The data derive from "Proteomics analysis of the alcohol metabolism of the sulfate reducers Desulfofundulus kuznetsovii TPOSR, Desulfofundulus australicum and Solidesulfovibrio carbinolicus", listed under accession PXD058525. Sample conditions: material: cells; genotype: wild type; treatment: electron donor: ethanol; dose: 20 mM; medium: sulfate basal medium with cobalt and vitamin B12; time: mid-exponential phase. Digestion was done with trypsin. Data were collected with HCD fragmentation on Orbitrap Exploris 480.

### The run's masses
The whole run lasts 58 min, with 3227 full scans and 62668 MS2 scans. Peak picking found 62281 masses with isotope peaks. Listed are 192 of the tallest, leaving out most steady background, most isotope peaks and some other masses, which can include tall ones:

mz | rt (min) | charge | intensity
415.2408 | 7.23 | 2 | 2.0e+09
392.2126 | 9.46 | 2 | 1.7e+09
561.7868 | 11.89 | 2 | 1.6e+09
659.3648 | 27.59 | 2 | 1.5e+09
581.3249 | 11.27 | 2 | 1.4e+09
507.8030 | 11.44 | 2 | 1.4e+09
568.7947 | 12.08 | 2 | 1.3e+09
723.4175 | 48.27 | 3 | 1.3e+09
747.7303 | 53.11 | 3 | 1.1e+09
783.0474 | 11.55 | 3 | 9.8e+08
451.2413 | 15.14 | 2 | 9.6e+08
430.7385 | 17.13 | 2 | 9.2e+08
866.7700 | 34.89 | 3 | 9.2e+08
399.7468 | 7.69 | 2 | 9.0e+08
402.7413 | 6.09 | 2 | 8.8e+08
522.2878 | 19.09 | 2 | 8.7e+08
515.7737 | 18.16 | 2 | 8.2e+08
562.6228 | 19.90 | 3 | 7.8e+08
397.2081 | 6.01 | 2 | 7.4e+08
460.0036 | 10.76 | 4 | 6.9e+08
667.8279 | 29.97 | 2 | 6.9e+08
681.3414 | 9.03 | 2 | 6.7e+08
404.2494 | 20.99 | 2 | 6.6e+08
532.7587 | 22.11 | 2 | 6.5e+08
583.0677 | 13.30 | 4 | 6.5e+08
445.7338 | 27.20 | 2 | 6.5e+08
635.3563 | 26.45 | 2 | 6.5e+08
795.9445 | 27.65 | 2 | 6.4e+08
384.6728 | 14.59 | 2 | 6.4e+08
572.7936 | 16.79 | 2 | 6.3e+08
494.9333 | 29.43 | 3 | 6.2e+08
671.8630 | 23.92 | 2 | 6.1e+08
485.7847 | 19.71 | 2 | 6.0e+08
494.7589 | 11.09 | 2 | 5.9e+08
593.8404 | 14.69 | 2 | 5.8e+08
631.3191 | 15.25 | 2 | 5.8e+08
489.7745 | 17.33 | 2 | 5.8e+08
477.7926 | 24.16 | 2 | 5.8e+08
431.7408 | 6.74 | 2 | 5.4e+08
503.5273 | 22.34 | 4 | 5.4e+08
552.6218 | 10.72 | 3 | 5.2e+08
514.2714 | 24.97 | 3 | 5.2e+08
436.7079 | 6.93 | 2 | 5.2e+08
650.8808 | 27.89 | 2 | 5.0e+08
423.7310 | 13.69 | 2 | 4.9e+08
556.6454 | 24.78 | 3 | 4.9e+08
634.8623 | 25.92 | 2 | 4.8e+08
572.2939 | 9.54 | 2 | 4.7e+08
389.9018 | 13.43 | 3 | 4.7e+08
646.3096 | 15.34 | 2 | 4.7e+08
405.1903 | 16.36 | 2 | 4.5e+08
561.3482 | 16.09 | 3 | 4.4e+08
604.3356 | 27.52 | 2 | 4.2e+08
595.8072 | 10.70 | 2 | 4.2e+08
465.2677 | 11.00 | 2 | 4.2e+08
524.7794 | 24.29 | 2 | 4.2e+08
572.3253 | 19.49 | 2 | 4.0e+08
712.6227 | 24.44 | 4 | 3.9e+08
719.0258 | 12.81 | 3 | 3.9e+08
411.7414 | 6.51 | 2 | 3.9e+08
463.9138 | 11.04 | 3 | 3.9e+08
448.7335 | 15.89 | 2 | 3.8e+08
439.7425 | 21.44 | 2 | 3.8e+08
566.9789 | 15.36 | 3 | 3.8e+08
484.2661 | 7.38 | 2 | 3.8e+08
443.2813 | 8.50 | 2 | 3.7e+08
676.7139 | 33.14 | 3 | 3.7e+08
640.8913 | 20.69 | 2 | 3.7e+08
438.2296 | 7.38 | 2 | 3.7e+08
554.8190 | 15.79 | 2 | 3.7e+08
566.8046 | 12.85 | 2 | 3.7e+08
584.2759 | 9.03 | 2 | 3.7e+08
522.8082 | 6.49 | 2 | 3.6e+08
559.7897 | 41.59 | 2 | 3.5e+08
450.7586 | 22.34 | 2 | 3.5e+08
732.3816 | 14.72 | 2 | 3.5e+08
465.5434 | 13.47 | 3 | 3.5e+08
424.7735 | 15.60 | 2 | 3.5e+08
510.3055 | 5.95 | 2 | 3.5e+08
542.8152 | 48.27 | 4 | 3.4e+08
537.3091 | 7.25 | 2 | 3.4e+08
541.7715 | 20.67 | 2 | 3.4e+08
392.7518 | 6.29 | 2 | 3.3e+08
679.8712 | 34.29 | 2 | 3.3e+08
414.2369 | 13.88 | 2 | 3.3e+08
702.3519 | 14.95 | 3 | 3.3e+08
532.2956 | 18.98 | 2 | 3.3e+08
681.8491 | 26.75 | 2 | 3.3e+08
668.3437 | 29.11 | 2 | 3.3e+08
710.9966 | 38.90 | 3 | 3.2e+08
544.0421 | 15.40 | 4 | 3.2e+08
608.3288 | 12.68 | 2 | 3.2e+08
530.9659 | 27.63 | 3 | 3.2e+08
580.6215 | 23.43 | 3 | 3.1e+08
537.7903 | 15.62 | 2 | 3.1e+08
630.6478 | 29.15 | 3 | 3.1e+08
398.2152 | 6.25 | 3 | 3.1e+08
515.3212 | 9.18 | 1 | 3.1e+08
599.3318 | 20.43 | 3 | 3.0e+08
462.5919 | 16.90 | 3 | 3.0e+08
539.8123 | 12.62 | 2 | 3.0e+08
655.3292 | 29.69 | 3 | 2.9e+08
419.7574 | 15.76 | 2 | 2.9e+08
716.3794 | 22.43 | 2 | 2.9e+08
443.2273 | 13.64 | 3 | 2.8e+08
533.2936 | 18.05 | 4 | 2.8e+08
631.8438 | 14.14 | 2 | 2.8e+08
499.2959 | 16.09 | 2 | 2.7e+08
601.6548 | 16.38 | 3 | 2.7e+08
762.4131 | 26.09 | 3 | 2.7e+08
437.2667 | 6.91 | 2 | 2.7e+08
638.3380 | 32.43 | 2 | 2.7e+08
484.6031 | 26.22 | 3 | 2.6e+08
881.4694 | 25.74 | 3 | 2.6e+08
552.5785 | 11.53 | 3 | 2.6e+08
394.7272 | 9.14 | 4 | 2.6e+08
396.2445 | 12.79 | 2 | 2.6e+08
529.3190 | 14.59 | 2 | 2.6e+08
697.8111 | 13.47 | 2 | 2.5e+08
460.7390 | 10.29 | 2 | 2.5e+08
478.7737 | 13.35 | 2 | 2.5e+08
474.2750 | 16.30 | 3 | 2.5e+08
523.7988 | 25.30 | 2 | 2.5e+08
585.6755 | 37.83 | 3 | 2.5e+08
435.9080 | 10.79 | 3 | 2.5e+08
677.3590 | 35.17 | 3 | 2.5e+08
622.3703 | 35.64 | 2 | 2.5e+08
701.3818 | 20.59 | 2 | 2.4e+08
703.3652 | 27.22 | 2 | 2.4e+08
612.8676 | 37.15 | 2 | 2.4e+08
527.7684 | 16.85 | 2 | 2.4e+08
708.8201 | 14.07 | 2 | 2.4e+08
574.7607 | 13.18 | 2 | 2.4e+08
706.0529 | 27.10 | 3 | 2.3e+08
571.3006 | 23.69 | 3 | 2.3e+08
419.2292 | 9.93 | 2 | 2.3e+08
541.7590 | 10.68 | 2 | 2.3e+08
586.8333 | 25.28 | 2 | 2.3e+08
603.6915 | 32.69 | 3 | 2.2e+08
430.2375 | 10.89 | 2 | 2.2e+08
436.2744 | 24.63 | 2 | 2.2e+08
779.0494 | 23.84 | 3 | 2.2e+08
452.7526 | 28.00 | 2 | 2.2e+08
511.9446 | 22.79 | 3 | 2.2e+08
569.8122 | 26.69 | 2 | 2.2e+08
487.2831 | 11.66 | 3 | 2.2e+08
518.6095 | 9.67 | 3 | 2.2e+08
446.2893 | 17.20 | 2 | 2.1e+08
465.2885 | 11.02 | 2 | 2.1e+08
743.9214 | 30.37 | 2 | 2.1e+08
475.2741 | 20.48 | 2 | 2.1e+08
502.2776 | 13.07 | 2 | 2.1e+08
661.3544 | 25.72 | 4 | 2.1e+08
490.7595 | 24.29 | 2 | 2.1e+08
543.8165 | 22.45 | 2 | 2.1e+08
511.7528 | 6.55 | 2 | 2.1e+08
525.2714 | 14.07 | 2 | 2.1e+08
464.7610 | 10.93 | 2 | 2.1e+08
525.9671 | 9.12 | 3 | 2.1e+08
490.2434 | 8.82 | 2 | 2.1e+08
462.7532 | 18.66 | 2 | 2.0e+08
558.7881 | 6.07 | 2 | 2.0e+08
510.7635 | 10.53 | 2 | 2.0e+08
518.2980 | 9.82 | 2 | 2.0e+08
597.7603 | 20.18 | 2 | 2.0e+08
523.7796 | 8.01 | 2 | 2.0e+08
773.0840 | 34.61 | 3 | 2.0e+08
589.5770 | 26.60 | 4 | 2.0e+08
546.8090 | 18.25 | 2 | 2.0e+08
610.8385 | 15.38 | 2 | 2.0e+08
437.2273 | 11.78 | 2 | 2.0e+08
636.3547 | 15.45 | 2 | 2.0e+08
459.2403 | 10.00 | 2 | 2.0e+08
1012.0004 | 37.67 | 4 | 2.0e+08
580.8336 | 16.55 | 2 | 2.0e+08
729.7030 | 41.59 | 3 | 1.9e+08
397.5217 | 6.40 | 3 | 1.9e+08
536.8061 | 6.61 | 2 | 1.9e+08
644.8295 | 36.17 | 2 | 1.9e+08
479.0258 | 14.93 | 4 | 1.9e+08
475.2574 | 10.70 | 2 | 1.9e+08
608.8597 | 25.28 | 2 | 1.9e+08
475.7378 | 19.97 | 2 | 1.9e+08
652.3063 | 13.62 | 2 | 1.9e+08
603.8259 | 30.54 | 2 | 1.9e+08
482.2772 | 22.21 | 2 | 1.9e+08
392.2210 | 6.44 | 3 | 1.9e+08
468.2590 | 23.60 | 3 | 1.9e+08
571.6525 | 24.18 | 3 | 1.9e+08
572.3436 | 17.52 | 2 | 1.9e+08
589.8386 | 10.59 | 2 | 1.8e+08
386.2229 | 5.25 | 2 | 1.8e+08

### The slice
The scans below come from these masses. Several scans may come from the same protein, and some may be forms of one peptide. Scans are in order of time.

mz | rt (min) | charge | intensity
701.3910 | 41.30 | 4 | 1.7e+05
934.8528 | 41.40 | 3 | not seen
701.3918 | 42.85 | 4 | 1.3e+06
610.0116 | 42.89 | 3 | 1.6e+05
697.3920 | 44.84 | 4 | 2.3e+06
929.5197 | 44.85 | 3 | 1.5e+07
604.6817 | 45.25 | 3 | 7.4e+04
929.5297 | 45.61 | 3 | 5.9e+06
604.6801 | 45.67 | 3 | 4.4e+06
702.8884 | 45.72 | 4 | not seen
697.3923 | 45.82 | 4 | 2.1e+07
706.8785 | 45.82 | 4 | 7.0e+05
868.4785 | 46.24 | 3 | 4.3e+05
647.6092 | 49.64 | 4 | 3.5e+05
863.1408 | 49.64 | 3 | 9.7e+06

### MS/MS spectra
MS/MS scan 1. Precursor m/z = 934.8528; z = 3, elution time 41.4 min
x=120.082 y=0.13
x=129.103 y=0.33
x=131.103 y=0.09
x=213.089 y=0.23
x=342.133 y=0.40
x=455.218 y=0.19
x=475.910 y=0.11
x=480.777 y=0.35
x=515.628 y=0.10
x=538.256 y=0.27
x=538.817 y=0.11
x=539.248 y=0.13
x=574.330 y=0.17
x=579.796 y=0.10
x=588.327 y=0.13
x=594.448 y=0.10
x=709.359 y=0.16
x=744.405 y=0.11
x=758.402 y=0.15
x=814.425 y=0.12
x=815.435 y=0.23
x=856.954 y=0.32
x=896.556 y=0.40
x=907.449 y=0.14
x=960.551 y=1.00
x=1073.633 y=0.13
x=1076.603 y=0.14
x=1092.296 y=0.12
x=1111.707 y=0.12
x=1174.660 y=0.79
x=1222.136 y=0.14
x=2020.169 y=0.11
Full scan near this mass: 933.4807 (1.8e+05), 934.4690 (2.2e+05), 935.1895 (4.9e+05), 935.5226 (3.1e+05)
Candidate sequences:
#1 AKGYIDKGELVPDEITIPM(ox)ILETLK	0.60
#2 anything else	0.40
Protein: Adenylate kinase (adk, A0A4P6I2T3, Solidesulfovibrio carbinolicus), if the peptide is right
What each peak is: 120.082 b3-H2O++, 129.103 y1-H2O+, 213.089 internal PD, 342.133 internal PDE, 455.218 internal PDEI, 480.777 y8++, 758.402 b14++, 815.435 b8-H2O+, 856.954 b16-NH3++, 896.556 y8-CH4SO+, 960.551 y8+, 1073.633 y9+, 1174.660 b11+

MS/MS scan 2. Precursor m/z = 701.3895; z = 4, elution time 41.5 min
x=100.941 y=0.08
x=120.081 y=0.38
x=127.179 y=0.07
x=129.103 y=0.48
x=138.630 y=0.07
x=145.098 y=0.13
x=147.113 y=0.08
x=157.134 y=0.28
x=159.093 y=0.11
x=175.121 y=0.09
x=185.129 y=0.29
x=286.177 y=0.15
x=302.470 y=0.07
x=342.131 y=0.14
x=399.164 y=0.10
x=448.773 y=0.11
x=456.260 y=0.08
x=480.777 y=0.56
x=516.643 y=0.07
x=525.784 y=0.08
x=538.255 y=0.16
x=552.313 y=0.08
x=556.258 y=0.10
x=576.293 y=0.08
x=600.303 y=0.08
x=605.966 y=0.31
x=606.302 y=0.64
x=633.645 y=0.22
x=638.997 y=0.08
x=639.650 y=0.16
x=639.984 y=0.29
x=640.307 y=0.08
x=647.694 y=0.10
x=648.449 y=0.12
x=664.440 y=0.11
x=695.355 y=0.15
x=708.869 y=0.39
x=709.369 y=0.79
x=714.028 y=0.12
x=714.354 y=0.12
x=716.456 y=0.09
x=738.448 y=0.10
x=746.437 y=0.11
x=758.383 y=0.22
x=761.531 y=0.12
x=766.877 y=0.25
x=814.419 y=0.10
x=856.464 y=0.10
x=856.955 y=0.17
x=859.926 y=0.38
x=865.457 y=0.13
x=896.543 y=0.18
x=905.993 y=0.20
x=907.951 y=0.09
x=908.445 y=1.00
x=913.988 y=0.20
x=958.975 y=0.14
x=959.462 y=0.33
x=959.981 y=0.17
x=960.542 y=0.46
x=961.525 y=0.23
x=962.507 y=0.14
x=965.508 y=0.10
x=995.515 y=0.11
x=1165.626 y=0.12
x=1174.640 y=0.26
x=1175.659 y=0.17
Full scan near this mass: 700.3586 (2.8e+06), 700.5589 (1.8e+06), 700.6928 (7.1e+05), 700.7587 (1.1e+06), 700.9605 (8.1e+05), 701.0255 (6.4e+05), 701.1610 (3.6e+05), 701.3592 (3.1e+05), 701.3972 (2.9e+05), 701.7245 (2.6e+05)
Candidate sequences:
#1 AKGYIDKGELVPDEITIPM(ox)ILETLK	0.90
Protein: Adenylate kinase (adk, A0A4P6I2T3, Solidesulfovibrio carbinolicus)
What each peak is: 129.103 y1-H2O+, 147.113 y1+, 448.773 y8-CH4SO++, 480.777 y8++, 716.456 y6+, 758.383 b14++, 856.464 b16-H2O++, 856.955 b16-NH3++, 865.457 b16++, 896.543 y8-CH4SO+, 960.542 y8+, 961.525 b18-H2O++, 962.507 b9+, 1174.640 b11+

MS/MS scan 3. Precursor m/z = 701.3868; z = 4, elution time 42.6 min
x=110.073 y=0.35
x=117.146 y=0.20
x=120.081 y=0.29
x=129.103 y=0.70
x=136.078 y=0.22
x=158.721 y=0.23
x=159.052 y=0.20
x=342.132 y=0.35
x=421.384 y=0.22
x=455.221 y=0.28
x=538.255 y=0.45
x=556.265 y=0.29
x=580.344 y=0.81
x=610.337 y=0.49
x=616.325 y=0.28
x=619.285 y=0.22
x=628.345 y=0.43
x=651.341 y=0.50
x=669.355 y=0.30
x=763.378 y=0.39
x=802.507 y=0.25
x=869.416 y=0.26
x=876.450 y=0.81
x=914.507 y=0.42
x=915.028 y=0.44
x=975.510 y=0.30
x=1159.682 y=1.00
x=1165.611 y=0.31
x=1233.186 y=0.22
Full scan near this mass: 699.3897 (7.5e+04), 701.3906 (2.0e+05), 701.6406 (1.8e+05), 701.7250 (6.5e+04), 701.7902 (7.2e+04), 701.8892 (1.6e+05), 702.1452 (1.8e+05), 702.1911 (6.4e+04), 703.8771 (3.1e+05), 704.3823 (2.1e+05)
Candidate sequences:
#1 GYIDKGELVPDEITIPM(ox)ILETLKAK	0.60
#2 anything else	0.40
Protein: Adenylate kinase (adk, A0A4P6I2T3, Solidesulfovibrio carbinolicus), if the peptide is right
What each peak is: 129.103 y1-H2O+, 136.078 imm. Y, 342.132 internal PDE, 556.265 internal PDEIT, 580.344 y10++, 802.507 y7+, 876.450 b8+, 914.507 y16++, 975.510 b9+, 1159.682 y10+

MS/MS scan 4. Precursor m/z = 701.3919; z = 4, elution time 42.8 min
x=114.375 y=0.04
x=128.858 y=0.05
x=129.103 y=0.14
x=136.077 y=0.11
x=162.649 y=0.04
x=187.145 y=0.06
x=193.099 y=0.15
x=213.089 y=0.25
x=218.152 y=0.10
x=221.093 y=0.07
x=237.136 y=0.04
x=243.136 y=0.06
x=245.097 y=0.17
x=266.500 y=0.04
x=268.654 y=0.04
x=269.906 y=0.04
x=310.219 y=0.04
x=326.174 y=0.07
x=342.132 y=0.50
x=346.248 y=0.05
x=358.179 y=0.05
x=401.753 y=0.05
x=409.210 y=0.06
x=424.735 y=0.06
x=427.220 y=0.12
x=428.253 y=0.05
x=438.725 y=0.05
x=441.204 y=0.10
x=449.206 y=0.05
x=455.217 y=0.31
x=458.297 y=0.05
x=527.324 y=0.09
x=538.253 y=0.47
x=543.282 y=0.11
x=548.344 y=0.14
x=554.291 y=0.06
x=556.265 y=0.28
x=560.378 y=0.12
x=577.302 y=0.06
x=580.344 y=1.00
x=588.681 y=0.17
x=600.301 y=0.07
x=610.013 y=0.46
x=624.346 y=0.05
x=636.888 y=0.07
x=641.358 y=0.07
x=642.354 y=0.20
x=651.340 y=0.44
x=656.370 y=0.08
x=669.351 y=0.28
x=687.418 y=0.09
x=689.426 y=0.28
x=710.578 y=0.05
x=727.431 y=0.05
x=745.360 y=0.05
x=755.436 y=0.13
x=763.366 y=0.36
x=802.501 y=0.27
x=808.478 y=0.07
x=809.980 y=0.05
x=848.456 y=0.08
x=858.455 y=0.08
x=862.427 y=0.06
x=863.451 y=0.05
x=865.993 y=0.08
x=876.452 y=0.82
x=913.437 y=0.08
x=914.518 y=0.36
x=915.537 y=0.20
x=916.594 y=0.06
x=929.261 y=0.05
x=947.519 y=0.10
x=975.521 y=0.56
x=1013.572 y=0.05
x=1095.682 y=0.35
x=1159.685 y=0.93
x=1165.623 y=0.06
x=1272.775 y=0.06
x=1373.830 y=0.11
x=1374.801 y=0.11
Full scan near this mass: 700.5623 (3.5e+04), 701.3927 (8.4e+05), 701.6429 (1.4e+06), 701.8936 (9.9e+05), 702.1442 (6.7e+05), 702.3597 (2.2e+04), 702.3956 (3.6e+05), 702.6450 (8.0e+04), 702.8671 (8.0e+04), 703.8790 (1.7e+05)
Candidate sequences:
#1 GYIDKGELVPDEITIPM(ox)ILETLKAK	0.99
Protein: Adenylate kinase (adk, A0A4P6I2T3, Solidesulfovibrio carbinolicus)
What each peak is: 129.103 y1-H2O+, 136.077 imm. Y, 193.099 a2+, 213.089 internal PD, 218.152 y2+, 221.093 b2+, 243.136 internal EL, 245.097 internal PM(ox), 342.132 internal PDE, 346.248 y3+, 358.179 internal IPM(ox), 401.753 y7++, 428.253 internal KGEL, 438.725 b8++, 441.204 internal VPDE, 449.206 b4+, 455.217 internal PDEI, 458.297 y8++, 548.344 y10-CH4SO++, 556.265 internal PDEIT, 560.378 y5+, 577.302 b5+, 580.344 y10++, 610.013 y16+++, 636.888 y11++, 669.351 internal PDEITI, 687.418 y12++, 689.426 y6+, 745.360 b7-H2O+, 763.366 b7+, 802.501 y7+, 808.478 y14++, 848.456 a8+, 858.455 b8-H2O+, 865.993 y15++, 876.452 b8+, 914.518 y16++, 975.521 b9+, 1095.682 y10-CH4SO+, 1159.685 y10+, 1272.775 y11+, 1373.830 y12+

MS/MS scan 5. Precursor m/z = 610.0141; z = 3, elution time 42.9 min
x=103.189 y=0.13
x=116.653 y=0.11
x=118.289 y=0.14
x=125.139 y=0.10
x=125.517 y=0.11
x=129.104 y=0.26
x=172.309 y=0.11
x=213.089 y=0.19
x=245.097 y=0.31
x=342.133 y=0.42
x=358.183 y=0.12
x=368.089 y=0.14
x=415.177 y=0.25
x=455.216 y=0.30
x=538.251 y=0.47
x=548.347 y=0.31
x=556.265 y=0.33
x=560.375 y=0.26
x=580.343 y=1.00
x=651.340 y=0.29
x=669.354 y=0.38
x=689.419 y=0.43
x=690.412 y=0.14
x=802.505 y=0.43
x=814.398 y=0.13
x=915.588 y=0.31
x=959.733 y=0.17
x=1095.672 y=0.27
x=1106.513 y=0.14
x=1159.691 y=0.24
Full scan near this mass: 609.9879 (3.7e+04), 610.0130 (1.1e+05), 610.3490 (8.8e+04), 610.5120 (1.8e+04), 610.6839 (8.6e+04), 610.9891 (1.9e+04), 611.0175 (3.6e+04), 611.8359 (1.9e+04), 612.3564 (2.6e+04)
Relative to scan 4, the neutral mass is about 974.52 Da lighter. Shared peaks include scan 4's y5+, y6+, y7+, y10+ and y10++.
Candidate sequences:
#1 PDEITIPM(ox)ILETLKAK	0.85
#2 PDEITIP(ox)MILETLKAK	0.15
Protein: Adenylate kinase (adk, A0A4P6I2T3, Solidesulfovibrio carbinolicus)
What each peak is (best match): 129.104 y1-H2O+, 213.089 b2+, 245.097 internal PM(ox), 342.133 b3+, 358.183 internal IPM(ox), 455.216 b4+, 538.251 b5-H2O+, 548.347 y10-CH4SO++, 556.265 b5+, 560.375 y5+, 580.343 y10++, 651.340 b6-H2O+, 669.354 b6+, 689.419 y6+, 802.505 y7+, 915.588 y8+, 1159.691 y10+

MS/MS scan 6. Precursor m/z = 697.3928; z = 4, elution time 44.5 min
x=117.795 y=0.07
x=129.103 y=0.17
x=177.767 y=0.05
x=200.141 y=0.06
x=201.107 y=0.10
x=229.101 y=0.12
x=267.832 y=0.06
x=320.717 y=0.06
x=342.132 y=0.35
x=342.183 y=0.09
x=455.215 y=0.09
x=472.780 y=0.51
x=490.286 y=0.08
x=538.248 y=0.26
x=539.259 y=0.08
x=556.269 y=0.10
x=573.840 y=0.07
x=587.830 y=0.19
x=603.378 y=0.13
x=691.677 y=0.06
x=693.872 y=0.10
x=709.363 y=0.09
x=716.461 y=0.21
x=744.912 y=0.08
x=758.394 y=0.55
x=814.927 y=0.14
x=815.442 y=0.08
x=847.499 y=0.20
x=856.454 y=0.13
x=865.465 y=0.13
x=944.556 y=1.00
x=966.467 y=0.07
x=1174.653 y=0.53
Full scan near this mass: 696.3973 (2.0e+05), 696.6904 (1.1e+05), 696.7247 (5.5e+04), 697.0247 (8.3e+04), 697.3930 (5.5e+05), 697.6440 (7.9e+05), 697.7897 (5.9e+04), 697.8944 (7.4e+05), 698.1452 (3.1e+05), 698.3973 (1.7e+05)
Relative to scan 2, the neutral mass is about 15.99 Da lighter. The peaks in common include that scan's b11+, b14++, b16++ and y6+. Shifted by that mass, divided by the ion's charge: that scan's y8+ to 944.556, y8++ to 472.780.
Candidate sequences:
#1 AKGYIDKGELVPDEITIPMILETLK	0.90
Protein: Adenylate kinase (adk, A0A4P6I2T3, Solidesulfovibrio carbinolicus)
What each peak is: 129.103 y1-H2O+, 200.141 b2+, 201.107 internal PM-CO, 229.101 internal PM, 342.132 internal PDE, 455.215 internal PDEI, 472.780 y8++, 490.286 y4+, 556.269 internal PDEIT, 587.830 b11++, 603.378 y5+, 693.872 b13++, 716.461 y6+, 758.394 b14++, 814.927 b15++, 815.442 b8-H2O+, 847.499 y7+, 856.454 b16-H2O++, 865.465 b16++, 944.556 y8+, 1174.653 b11+

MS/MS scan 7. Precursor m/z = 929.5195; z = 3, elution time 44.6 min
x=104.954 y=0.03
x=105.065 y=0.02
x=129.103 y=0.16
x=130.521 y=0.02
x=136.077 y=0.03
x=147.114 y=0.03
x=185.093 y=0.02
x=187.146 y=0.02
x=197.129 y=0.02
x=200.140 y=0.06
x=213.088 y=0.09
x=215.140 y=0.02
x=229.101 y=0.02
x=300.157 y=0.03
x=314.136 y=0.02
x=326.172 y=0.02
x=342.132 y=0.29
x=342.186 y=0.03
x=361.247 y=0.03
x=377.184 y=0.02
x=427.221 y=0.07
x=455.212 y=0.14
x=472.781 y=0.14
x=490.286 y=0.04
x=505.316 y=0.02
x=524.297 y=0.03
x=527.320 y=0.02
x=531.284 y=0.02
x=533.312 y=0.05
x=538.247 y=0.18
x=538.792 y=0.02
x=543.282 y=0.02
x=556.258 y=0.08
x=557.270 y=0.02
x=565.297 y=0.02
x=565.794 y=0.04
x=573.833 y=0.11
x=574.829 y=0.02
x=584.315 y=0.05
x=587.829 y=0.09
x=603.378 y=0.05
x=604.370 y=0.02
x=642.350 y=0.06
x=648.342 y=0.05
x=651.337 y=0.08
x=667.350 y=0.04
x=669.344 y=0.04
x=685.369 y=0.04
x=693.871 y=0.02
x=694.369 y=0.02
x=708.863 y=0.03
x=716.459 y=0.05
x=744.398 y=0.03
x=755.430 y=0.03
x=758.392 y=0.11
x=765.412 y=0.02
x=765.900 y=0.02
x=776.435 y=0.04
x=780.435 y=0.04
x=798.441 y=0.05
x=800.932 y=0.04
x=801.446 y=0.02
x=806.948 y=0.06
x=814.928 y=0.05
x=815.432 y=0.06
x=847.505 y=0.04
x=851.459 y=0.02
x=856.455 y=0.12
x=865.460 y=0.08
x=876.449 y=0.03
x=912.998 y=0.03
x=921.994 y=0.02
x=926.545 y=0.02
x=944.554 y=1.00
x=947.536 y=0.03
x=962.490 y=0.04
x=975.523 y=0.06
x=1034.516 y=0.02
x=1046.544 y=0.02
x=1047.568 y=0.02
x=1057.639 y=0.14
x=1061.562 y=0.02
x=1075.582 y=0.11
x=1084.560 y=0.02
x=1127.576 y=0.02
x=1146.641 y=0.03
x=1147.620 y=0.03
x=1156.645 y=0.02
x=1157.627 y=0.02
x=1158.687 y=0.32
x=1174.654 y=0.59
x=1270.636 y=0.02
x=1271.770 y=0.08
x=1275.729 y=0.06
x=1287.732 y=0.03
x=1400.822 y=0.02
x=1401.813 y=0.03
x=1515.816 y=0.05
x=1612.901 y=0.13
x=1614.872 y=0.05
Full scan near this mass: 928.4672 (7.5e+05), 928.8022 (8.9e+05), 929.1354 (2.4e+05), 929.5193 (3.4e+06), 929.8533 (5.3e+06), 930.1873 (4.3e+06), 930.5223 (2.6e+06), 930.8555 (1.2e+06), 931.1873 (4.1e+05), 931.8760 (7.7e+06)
The same neutral mass as scan 6, at another charge and at about the same time. Recurring here: scan 6's b15++, b16++, y4+, y5+, y6+, y7+, y8+ and y8++.
Candidate sequences:
#1 AKGYIDKGELVPDEITIPMILETLK	0.99
Protein: Adenylate kinase (adk, A0A4P6I2T3, Solidesulfovibrio carbinolicus)
What each peak is: 129.103 y1-H2O+, 136.077 imm. Y, 147.114 y1+, 185.093 internal PD-CO, 187.146 internal IT-CO, 197.129 internal VP, 200.140 b2+, 213.088 internal PD, 215.140 internal IT, 229.101 internal PM, 300.157 internal GEL, 342.132 internal PDE, 342.186 internal IPM, 361.247 y3+, 472.781 y8++, 490.286 y4+, 505.316 a5+, 533.312 b5+, 584.315 internal PMILE, 587.829 b11++, 603.378 y5+, 648.342 b6+, 693.871 b13++, 694.369 b13++ 13C, 716.459 y6+, 758.392 b14++, 776.435 b7+, 798.441 y14-NH3++, 806.948 y14++, 814.928 b15++, 815.432 b15++ 13C, 847.505 y7+, 856.455 b16-H2O++, 865.460 b16++, 912.998 b17-H2O++, 921.994 b17++, 926.545 y8-H2O+, 944.554 y8+, 962.490 b9+, 1057.639 y9+, 1075.582 b10+, 1156.645 b11-H2O+, 1157.627 b11-NH3+, 1158.687 y10+, 1174.654 b11+, 1271.770 y11+, 1400.822 y12+, 1612.901 y14+

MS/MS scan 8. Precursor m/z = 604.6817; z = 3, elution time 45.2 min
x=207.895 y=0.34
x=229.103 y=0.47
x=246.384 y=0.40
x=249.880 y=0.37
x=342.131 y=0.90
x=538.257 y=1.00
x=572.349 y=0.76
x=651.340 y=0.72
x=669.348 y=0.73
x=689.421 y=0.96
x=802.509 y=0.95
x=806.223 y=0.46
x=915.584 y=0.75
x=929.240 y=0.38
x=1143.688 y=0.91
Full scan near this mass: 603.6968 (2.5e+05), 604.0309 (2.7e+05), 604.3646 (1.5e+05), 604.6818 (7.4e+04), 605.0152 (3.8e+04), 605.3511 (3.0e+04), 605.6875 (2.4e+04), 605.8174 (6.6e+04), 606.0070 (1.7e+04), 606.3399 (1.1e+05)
Against scan 5, this peptide measures about 16.00 Da lighter. Shared peaks include that scan's b3+, b6+, y6+, y7+ and y8+. Shifted by that mass, divided by the ion's charge: scan 5's y10+ to 1143.688, y10++ to 572.349.
Candidate sequences:
#1 PDEITIPMILETLKAK	0.90
Protein: Adenylate kinase (adk, A0A4P6I2T3, Solidesulfovibrio carbinolicus)
What each peak is: 229.103 internal PM, 342.131 b3+, 538.257 b5-H2O+, 572.349 y10++, 651.340 b6-H2O+, 669.348 b6+, 689.421 y6+, 802.509 y7+, 915.584 y8+, 1143.688 y10+

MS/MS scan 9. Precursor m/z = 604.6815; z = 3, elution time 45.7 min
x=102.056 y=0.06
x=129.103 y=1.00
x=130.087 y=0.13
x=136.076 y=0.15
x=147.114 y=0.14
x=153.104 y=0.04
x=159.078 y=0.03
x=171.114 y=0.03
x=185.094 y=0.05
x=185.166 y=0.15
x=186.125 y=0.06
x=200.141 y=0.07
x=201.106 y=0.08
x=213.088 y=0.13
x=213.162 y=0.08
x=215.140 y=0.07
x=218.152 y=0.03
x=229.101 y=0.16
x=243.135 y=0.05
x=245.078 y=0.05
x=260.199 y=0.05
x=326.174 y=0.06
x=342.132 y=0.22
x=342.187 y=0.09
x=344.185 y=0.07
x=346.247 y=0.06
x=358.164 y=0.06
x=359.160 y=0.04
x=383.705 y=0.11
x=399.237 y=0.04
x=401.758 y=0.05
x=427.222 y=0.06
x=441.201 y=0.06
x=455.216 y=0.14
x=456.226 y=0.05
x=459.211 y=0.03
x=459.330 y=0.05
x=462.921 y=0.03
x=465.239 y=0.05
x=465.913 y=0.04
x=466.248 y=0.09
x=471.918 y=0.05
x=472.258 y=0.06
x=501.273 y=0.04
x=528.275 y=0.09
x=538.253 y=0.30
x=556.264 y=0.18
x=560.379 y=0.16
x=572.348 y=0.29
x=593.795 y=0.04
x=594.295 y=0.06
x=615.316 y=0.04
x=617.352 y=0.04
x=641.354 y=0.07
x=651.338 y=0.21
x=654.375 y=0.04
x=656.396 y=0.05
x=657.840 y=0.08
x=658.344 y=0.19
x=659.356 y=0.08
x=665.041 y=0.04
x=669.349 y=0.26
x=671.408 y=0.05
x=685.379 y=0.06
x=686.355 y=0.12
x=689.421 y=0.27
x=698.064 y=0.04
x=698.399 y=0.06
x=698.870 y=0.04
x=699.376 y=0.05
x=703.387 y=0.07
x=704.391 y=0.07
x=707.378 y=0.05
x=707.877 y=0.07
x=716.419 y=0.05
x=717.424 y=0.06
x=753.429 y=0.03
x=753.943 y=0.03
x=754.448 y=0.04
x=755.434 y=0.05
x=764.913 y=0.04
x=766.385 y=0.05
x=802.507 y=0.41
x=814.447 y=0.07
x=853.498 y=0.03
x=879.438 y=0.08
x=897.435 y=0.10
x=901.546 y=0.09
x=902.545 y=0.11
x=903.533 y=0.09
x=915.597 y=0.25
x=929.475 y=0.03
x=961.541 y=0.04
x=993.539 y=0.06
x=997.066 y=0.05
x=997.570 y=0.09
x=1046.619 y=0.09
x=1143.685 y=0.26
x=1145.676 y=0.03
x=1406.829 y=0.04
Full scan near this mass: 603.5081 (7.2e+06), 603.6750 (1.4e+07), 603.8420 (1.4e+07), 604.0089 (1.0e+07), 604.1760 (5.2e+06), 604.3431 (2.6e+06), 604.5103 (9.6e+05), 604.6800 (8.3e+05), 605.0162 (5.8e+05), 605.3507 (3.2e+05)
The same precursor as scan 8 and at about the same time. Shared peaks include that scan's b3+, b6+, y6+, y7+, y8+, y10+ and y10++.
Candidate sequences:
#1 PDEITIPMILETLKAK	0.99
Protein: Adenylate kinase (adk, A0A4P6I2T3, Solidesulfovibrio carbinolicus)
What each peak is: 102.056 imm. E, 129.103 y1-H2O+, 130.087 y1-NH3+, 147.114 y1+, 185.094 a2+, 200.141 y2-H2O+, 201.106 internal PM-CO, 213.088 b2+, 215.140 internal IT, 218.152 y2+, 229.101 internal PM, 243.135 internal EI, 245.078 internal DE, 326.174 internal EIT-H2O, 342.132 b3+, 342.187 internal IPM, 344.185 internal EIT, 346.247 y3+, 358.164 internal DEI, 401.758 y7++, 427.222 a4+, 455.216 b4+, 459.211 internal DEIT, 459.330 y4+, 538.253 b5-H2O+, 556.264 b5+, 560.379 y5+, 572.348 y10++, 641.354 a6+, 651.338 b6-H2O+, 669.349 b6+, 671.408 y6-H2O+, 689.421 y6+, 802.507 y7+, 879.438 b8-H2O+, 897.435 b8+, 915.597 y8+, 1143.685 y10+

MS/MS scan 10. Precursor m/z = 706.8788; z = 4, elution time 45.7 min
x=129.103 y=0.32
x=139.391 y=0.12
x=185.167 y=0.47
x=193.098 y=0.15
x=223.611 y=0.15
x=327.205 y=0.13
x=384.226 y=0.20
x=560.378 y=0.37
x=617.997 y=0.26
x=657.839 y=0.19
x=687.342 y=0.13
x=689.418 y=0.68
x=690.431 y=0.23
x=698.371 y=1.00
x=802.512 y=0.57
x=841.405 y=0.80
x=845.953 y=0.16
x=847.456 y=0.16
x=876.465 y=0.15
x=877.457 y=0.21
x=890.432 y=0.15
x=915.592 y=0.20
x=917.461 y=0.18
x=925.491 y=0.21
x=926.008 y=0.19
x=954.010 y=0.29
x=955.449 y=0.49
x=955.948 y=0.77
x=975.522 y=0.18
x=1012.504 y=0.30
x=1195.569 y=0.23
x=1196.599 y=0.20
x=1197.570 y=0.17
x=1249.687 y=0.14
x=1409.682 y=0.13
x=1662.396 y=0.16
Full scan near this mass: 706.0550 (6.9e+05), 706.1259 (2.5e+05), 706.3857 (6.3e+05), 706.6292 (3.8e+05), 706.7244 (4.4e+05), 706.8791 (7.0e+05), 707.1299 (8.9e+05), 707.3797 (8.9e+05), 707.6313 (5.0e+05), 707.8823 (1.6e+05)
Candidate sequences:
#1 GYIDKGELVPDEITIPMILETLKAK, carrying a calcium ion in place of two protons (+37.947 Da) at an undetermined site	0.40
#2 anything else	0.60
Protein: Adenylate kinase (adk, A0A4P6I2T3, Solidesulfovibrio carbinolicus), if the peptide is right
What each peak is: 129.103 y1-H2O+, 193.098 a2+, 560.378 y5+, 689.418 y6+, 802.512 y7+, 841.405 b15++, 915.592 y8+, 925.491 y16++, 955.449 b17++, 955.948 b17++ 13C, 975.522 b9+

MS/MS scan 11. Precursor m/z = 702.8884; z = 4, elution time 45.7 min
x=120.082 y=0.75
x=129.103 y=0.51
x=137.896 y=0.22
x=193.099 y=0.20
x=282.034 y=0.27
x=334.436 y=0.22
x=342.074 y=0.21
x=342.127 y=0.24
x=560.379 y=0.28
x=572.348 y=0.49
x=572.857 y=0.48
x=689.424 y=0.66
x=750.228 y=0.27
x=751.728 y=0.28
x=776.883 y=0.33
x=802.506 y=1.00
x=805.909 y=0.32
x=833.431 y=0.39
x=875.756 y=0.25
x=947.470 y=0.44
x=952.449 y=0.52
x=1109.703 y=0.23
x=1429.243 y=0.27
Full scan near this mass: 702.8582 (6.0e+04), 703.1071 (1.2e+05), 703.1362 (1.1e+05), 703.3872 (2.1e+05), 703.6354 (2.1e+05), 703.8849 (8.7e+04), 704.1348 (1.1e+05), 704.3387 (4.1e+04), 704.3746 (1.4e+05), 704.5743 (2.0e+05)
Candidate sequences:
#1 GYIDKGELVPDEITIPMILETLKAK + a sodium ion in place of a proton (+21.982 Da) (site open)	0.40
#2 anything else	0.60
Protein: Adenylate kinase (adk, A0A4P6I2T3, Solidesulfovibrio carbinolicus), if the peptide is right
What each peak is: 129.103 y1-H2O+, 193.099 a2+, 560.379 y5+, 572.348 y10++, 689.424 y6+, 776.883 b14++, 802.506 y7+, 833.431 b15++, 947.470 b17++

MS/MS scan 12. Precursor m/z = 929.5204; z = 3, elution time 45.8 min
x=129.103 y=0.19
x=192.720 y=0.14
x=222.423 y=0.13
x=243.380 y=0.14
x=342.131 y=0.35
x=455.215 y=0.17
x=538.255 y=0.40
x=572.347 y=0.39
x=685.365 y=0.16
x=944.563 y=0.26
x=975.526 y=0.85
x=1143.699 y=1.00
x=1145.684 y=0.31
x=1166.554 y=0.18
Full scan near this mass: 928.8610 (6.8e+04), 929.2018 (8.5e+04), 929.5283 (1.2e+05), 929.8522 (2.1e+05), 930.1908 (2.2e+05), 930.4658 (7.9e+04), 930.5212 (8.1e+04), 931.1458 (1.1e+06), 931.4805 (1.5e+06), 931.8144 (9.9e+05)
Relative to scan 4, this peptide measures about 16.00 Da lighter. Shared peaks include scan 4's b9+. Shifted by that mass, divided by the ion's charge: that scan's y10+ to 1143.699, y10++ to 572.347.
Candidate sequences:
#1 GYIDKGELVPDEITIPMILETLKAK	0.60
#2 anything else	0.40
Protein: Adenylate kinase (adk, A0A4P6I2T3, Solidesulfovibrio carbinolicus), if the peptide is right
What each peak is: 129.103 y1-H2O+, 342.131 internal PDE, 455.215 internal PDEI, 572.347 y10++, 975.526 b9+, 1143.699 y10+

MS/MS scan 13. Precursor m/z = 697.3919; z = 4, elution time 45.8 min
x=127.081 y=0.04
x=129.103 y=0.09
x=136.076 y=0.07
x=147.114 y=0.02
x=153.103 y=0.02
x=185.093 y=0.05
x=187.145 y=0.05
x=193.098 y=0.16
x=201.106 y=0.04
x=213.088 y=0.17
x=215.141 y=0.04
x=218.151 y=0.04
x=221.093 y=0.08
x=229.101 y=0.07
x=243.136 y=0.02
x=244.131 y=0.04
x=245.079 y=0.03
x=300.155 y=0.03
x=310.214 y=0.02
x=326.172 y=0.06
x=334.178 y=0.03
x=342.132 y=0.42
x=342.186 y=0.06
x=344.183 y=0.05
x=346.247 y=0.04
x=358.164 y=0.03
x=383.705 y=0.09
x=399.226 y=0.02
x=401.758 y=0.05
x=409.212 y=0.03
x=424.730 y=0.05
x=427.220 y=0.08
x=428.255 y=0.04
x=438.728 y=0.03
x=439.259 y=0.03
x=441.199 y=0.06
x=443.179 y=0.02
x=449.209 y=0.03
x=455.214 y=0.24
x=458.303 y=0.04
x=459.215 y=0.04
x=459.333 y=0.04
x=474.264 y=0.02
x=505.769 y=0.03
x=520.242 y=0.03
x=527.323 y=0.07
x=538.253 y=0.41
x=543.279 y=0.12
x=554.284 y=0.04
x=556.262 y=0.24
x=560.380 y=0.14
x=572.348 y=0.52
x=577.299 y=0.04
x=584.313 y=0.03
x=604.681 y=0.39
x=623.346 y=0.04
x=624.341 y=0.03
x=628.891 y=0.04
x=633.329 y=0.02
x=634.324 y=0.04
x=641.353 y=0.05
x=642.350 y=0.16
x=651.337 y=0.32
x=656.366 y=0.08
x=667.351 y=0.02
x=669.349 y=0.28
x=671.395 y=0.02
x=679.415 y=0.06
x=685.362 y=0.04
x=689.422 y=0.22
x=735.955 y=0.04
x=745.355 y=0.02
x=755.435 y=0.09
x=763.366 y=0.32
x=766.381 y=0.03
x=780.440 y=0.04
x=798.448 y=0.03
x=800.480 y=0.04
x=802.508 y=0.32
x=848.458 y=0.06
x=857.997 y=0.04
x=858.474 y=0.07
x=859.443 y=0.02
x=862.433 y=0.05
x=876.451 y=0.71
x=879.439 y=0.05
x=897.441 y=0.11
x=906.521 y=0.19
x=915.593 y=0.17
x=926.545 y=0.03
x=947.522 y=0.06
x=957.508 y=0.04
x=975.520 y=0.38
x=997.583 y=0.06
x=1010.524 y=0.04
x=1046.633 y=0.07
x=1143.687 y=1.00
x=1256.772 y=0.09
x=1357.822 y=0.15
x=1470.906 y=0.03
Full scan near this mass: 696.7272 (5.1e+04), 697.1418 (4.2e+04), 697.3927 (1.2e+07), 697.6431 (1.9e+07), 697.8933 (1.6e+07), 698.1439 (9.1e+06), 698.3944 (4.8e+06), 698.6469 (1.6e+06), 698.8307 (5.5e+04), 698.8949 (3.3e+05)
Relative to scan 4, this peptide measures about 16.00 Da lighter. The peaks in common include scan 4's b9+, y2+, y3+, y5+, y6+, y7+, y7++ and y8++. Moved by the same mass, divided by the ion's charge: scan 4's y10+ to 1143.687, y10++ to 572.348, y11+ to 1256.772, y11++ to 628.891, y12+ to 1357.822.
Candidate sequences:
#1 GYIDKGELVPDEITIPMILETLKAK	0.99
Protein: Adenylate kinase (adk, A0A4P6I2T3, Solidesulfovibrio carbinolicus)
What each peak is: 129.103 y1-H2O+, 136.076 imm. Y, 147.114 y1+, 185.093 internal PD-CO, 187.145 internal IT-CO, 193.098 a2+, 201.106 internal PM-CO, 213.088 internal PD, 215.141 internal IT, 218.151 y2+, 221.093 b2+, 229.101 internal PM, 243.136 internal EL, 244.131 internal DK, 245.079 internal DE, 300.155 internal GEL, 310.214 internal LVP, 326.172 internal EIT-H2O, 334.178 b3+, 342.132 internal PDE, 342.186 internal IPM, 344.183 internal EIT, 346.247 y3+, 358.164 internal DEI, 399.226 internal GELV, 401.758 y7++, 428.255 internal KGEL, 438.728 b8++, 439.259 internal ELVP, 441.199 internal VPDE, 449.209 b4+, 455.214 internal PDEI, 458.303 y8++, 459.333 y4+, 556.262 internal PDEIT, 560.380 y5+, 572.348 y10++, 577.299 b5+, 584.313 internal PMILE, 604.681 y16+++, 628.891 y11++, 634.324 b6+, 669.349 internal PDEITI, 679.415 y12++, 685.362 internal PMILET, 689.422 y6+, 735.955 y13++, 745.355 b7-H2O+, 763.366 b7+, 800.480 y14++, 802.508 y7+, 848.458 a8+, 857.997 y15++, 876.451 b8+, 906.521 y16++, 915.593 y8+, 947.522 a9+, 957.508 b9-H2O+, 975.520 b9+, 1046.633 y9+, 1143.687 y10+, 1256.772 y11+, 1357.822 y12+, 1470.906 y13+

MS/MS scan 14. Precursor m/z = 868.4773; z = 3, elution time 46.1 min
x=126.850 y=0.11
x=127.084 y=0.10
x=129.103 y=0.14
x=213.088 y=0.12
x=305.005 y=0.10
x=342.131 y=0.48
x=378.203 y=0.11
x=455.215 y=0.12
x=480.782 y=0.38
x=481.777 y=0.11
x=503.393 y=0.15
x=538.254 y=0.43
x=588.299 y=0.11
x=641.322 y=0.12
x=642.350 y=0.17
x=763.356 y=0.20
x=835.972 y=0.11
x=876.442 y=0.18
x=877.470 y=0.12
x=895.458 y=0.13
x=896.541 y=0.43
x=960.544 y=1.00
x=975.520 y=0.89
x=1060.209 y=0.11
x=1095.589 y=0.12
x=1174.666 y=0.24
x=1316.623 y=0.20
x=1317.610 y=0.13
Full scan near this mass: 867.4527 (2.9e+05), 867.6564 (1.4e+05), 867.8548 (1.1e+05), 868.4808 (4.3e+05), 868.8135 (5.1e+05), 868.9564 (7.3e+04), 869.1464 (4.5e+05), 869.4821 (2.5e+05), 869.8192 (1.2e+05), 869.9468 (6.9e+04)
Relative to scan 2, this peptide measures about 199.12 Da lighter. The peaks in common include that scan's y8+ and y8++. Shifted by that mass: scan 2's b11+ to 975.520 (b9+ here).
Candidate sequences:
#1 GYIDKGELVPDEITIPM(ox)ILETLK	0.90
Protein: Adenylate kinase (adk, A0A4P6I2T3, Solidesulfovibrio carbinolicus)
What each peak is: 455.215 internal PDEI, 480.782 y8++, 763.356 b7+, 876.442 b8+, 896.541 y8-CH4SO+, 960.544 y8+, 975.520 b9+, 1174.666 y10+, 1316.623 b12+

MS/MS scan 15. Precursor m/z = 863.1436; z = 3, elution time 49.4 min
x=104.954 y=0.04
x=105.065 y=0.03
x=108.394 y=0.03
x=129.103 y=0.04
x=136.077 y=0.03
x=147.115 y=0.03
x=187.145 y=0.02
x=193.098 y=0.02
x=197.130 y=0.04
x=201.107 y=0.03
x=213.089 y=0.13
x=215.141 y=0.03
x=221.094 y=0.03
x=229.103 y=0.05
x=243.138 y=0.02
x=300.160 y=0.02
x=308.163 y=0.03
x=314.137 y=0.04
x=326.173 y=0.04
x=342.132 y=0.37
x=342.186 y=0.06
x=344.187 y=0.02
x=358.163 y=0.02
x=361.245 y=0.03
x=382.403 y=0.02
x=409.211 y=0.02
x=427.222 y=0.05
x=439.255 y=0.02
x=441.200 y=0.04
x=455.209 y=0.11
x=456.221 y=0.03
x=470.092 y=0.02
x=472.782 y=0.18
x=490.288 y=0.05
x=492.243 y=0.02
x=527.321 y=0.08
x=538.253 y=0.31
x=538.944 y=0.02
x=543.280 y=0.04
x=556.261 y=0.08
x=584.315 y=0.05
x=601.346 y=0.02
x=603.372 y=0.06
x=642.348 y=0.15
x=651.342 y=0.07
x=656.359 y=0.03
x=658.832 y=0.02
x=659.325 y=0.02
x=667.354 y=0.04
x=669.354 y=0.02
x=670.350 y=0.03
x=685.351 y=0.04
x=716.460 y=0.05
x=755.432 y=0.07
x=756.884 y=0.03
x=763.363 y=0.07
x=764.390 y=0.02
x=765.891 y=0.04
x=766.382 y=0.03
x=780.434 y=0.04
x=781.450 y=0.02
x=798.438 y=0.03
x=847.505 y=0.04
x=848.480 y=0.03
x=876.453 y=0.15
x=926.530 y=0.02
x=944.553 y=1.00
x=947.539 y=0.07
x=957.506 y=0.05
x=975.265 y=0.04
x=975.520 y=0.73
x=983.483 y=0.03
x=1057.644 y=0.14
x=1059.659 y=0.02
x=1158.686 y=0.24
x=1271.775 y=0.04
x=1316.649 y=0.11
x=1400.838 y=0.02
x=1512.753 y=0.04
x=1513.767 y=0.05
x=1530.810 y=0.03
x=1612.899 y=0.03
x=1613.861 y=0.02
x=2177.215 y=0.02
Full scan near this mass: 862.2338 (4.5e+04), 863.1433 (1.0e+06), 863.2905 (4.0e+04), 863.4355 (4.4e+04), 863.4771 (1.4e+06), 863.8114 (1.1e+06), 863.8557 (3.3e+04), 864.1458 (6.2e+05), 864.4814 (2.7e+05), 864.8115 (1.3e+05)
Relative to scan 14, this peptide measures about 16.00 Da lighter. Recurring here: that scan's b7+, b8+, b9+ and b12+. Moved by the same mass, divided by the ion's charge: scan 14's y8+ to 944.553, y8++ to 472.782, y10+ to 1158.686.
Candidate sequences:
#1 GYIDKGELVPDEITIPMILETLK	0.99
Protein: Adenylate kinase (adk, A0A4P6I2T3, Solidesulfovibrio carbinolicus)
What each peak is: 129.103 y1-H2O+, 136.077 imm. Y, 147.115 y1+, 187.145 internal IT-CO, 193.098 a2+, 197.130 internal VP, 201.107 internal PM-CO, 213.089 internal PD, 215.141 internal IT, 221.094 b2+, 229.103 internal PM, 300.160 internal GEL, 326.173 internal EIT-H2O, 342.132 internal PDE, 342.186 internal IPM, 344.187 internal EIT, 358.163 internal DEI, 361.245 y3+, 441.200 internal VPDE, 472.782 y8++, 490.288 y4+, 584.315 internal PMILE, 603.372 y5+, 658.832 b12++, 669.354 internal PDEITI, 716.460 y6+, 756.884 b14-H2O++, 763.363 b7+, 765.891 b14++, 798.438 y14-NH3++, 847.505 y7+, 876.453 b8+, 944.553 y8+, 957.506 b9-H2O+, 975.520 b9+, 1057.644 y9+, 1158.686 y10+, 1271.775 y11+, 1316.649 b12+, 1400.838 y12+, 1512.753 b14-H2O+, 1513.767 b14-NH3+, 1612.899 y14+

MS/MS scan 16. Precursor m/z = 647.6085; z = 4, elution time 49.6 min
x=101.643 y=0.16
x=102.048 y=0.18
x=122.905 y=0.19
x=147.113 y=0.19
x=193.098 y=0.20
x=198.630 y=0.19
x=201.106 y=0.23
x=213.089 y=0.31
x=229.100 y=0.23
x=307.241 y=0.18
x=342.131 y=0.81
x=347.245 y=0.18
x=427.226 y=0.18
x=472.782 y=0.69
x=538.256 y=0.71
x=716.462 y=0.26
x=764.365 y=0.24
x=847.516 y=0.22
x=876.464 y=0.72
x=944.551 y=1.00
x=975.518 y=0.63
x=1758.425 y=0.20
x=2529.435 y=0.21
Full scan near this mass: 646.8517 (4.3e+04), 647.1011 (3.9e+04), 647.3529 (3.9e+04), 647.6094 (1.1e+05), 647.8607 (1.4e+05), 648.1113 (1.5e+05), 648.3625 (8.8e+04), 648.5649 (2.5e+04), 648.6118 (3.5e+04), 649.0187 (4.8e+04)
Same neutral mass as scan 15, at another charge and at about the same time. Shared peaks include scan 15's b9+, y1+, y6+, y8+ and y8++.
Candidate sequences:
#1 GYIDKGELVPDEITIPMILETLK	0.60
#2 anything else	0.40
Protein: Adenylate kinase (adk, A0A4P6I2T3, Solidesulfovibrio carbinolicus), if the peptide is right
What each peak is: 147.113 y1+, 193.098 a2+, 342.131 internal PDE, 472.782 y8++, 716.462 y6+, 944.551 y8+, 975.518 b9+

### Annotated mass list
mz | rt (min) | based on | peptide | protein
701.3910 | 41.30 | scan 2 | AKGYIDKGELVPDEITIPM(ox)ILETLK | adk
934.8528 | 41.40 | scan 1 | AKGYIDKGELVPDEITIPM(ox)ILETLK (uncertain) | adk, if the peptide is right
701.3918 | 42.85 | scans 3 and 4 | GYIDKGELVPDEITIPM(ox)ILETLKAK | adk
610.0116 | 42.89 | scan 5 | PDEITIPM(ox)ILETLKAK (site uncertain) | adk
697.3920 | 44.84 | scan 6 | AKGYIDKGELVPDEITIPMILETLK | adk
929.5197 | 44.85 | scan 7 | AKGYIDKGELVPDEITIPMILETLK | adk
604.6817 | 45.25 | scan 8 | PDEITIPMILETLKAK | adk
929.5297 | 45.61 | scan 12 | GYIDKGELVPDEITIPMILETLKAK (uncertain) | adk, if the peptide is right
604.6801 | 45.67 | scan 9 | PDEITIPMILETLKAK | adk
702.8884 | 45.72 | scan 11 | GYIDKGELVPDEITIPMILETLKAK and a sodium ion in place of a proton (+21.982 Da), position not fixed by the fragments (only a guess) | adk, if the peptide is right
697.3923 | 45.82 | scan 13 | GYIDKGELVPDEITIPMILETLKAK | adk
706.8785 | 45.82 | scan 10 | GYIDKGELVPDEITIPMILETLKAK and a calcium ion in place of two protons (+37.947 Da), position not fixed by the fragments (only a guess) | adk, if the peptide is right
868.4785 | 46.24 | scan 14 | GYIDKGELVPDEITIPM(ox)ILETLK | adk
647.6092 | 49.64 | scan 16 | GYIDKGELVPDEITIPMILETLK (uncertain) | adk, if the peptide is right
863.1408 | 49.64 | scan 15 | GYIDKGELVPDEITIPMILETLK | adk

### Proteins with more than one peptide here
- Scans 2, 4, 5, 6, 7, 8, 9, 13, 14 and 15: 4 peptides of Adenylate kinase (adk, A0A4P6I2T3, Solidesulfovibrio carbinolicus). These scans cover residues 49-75 of its 223 residues. Scans 1, 3, 10, 11, 12 and 16 may belong here too.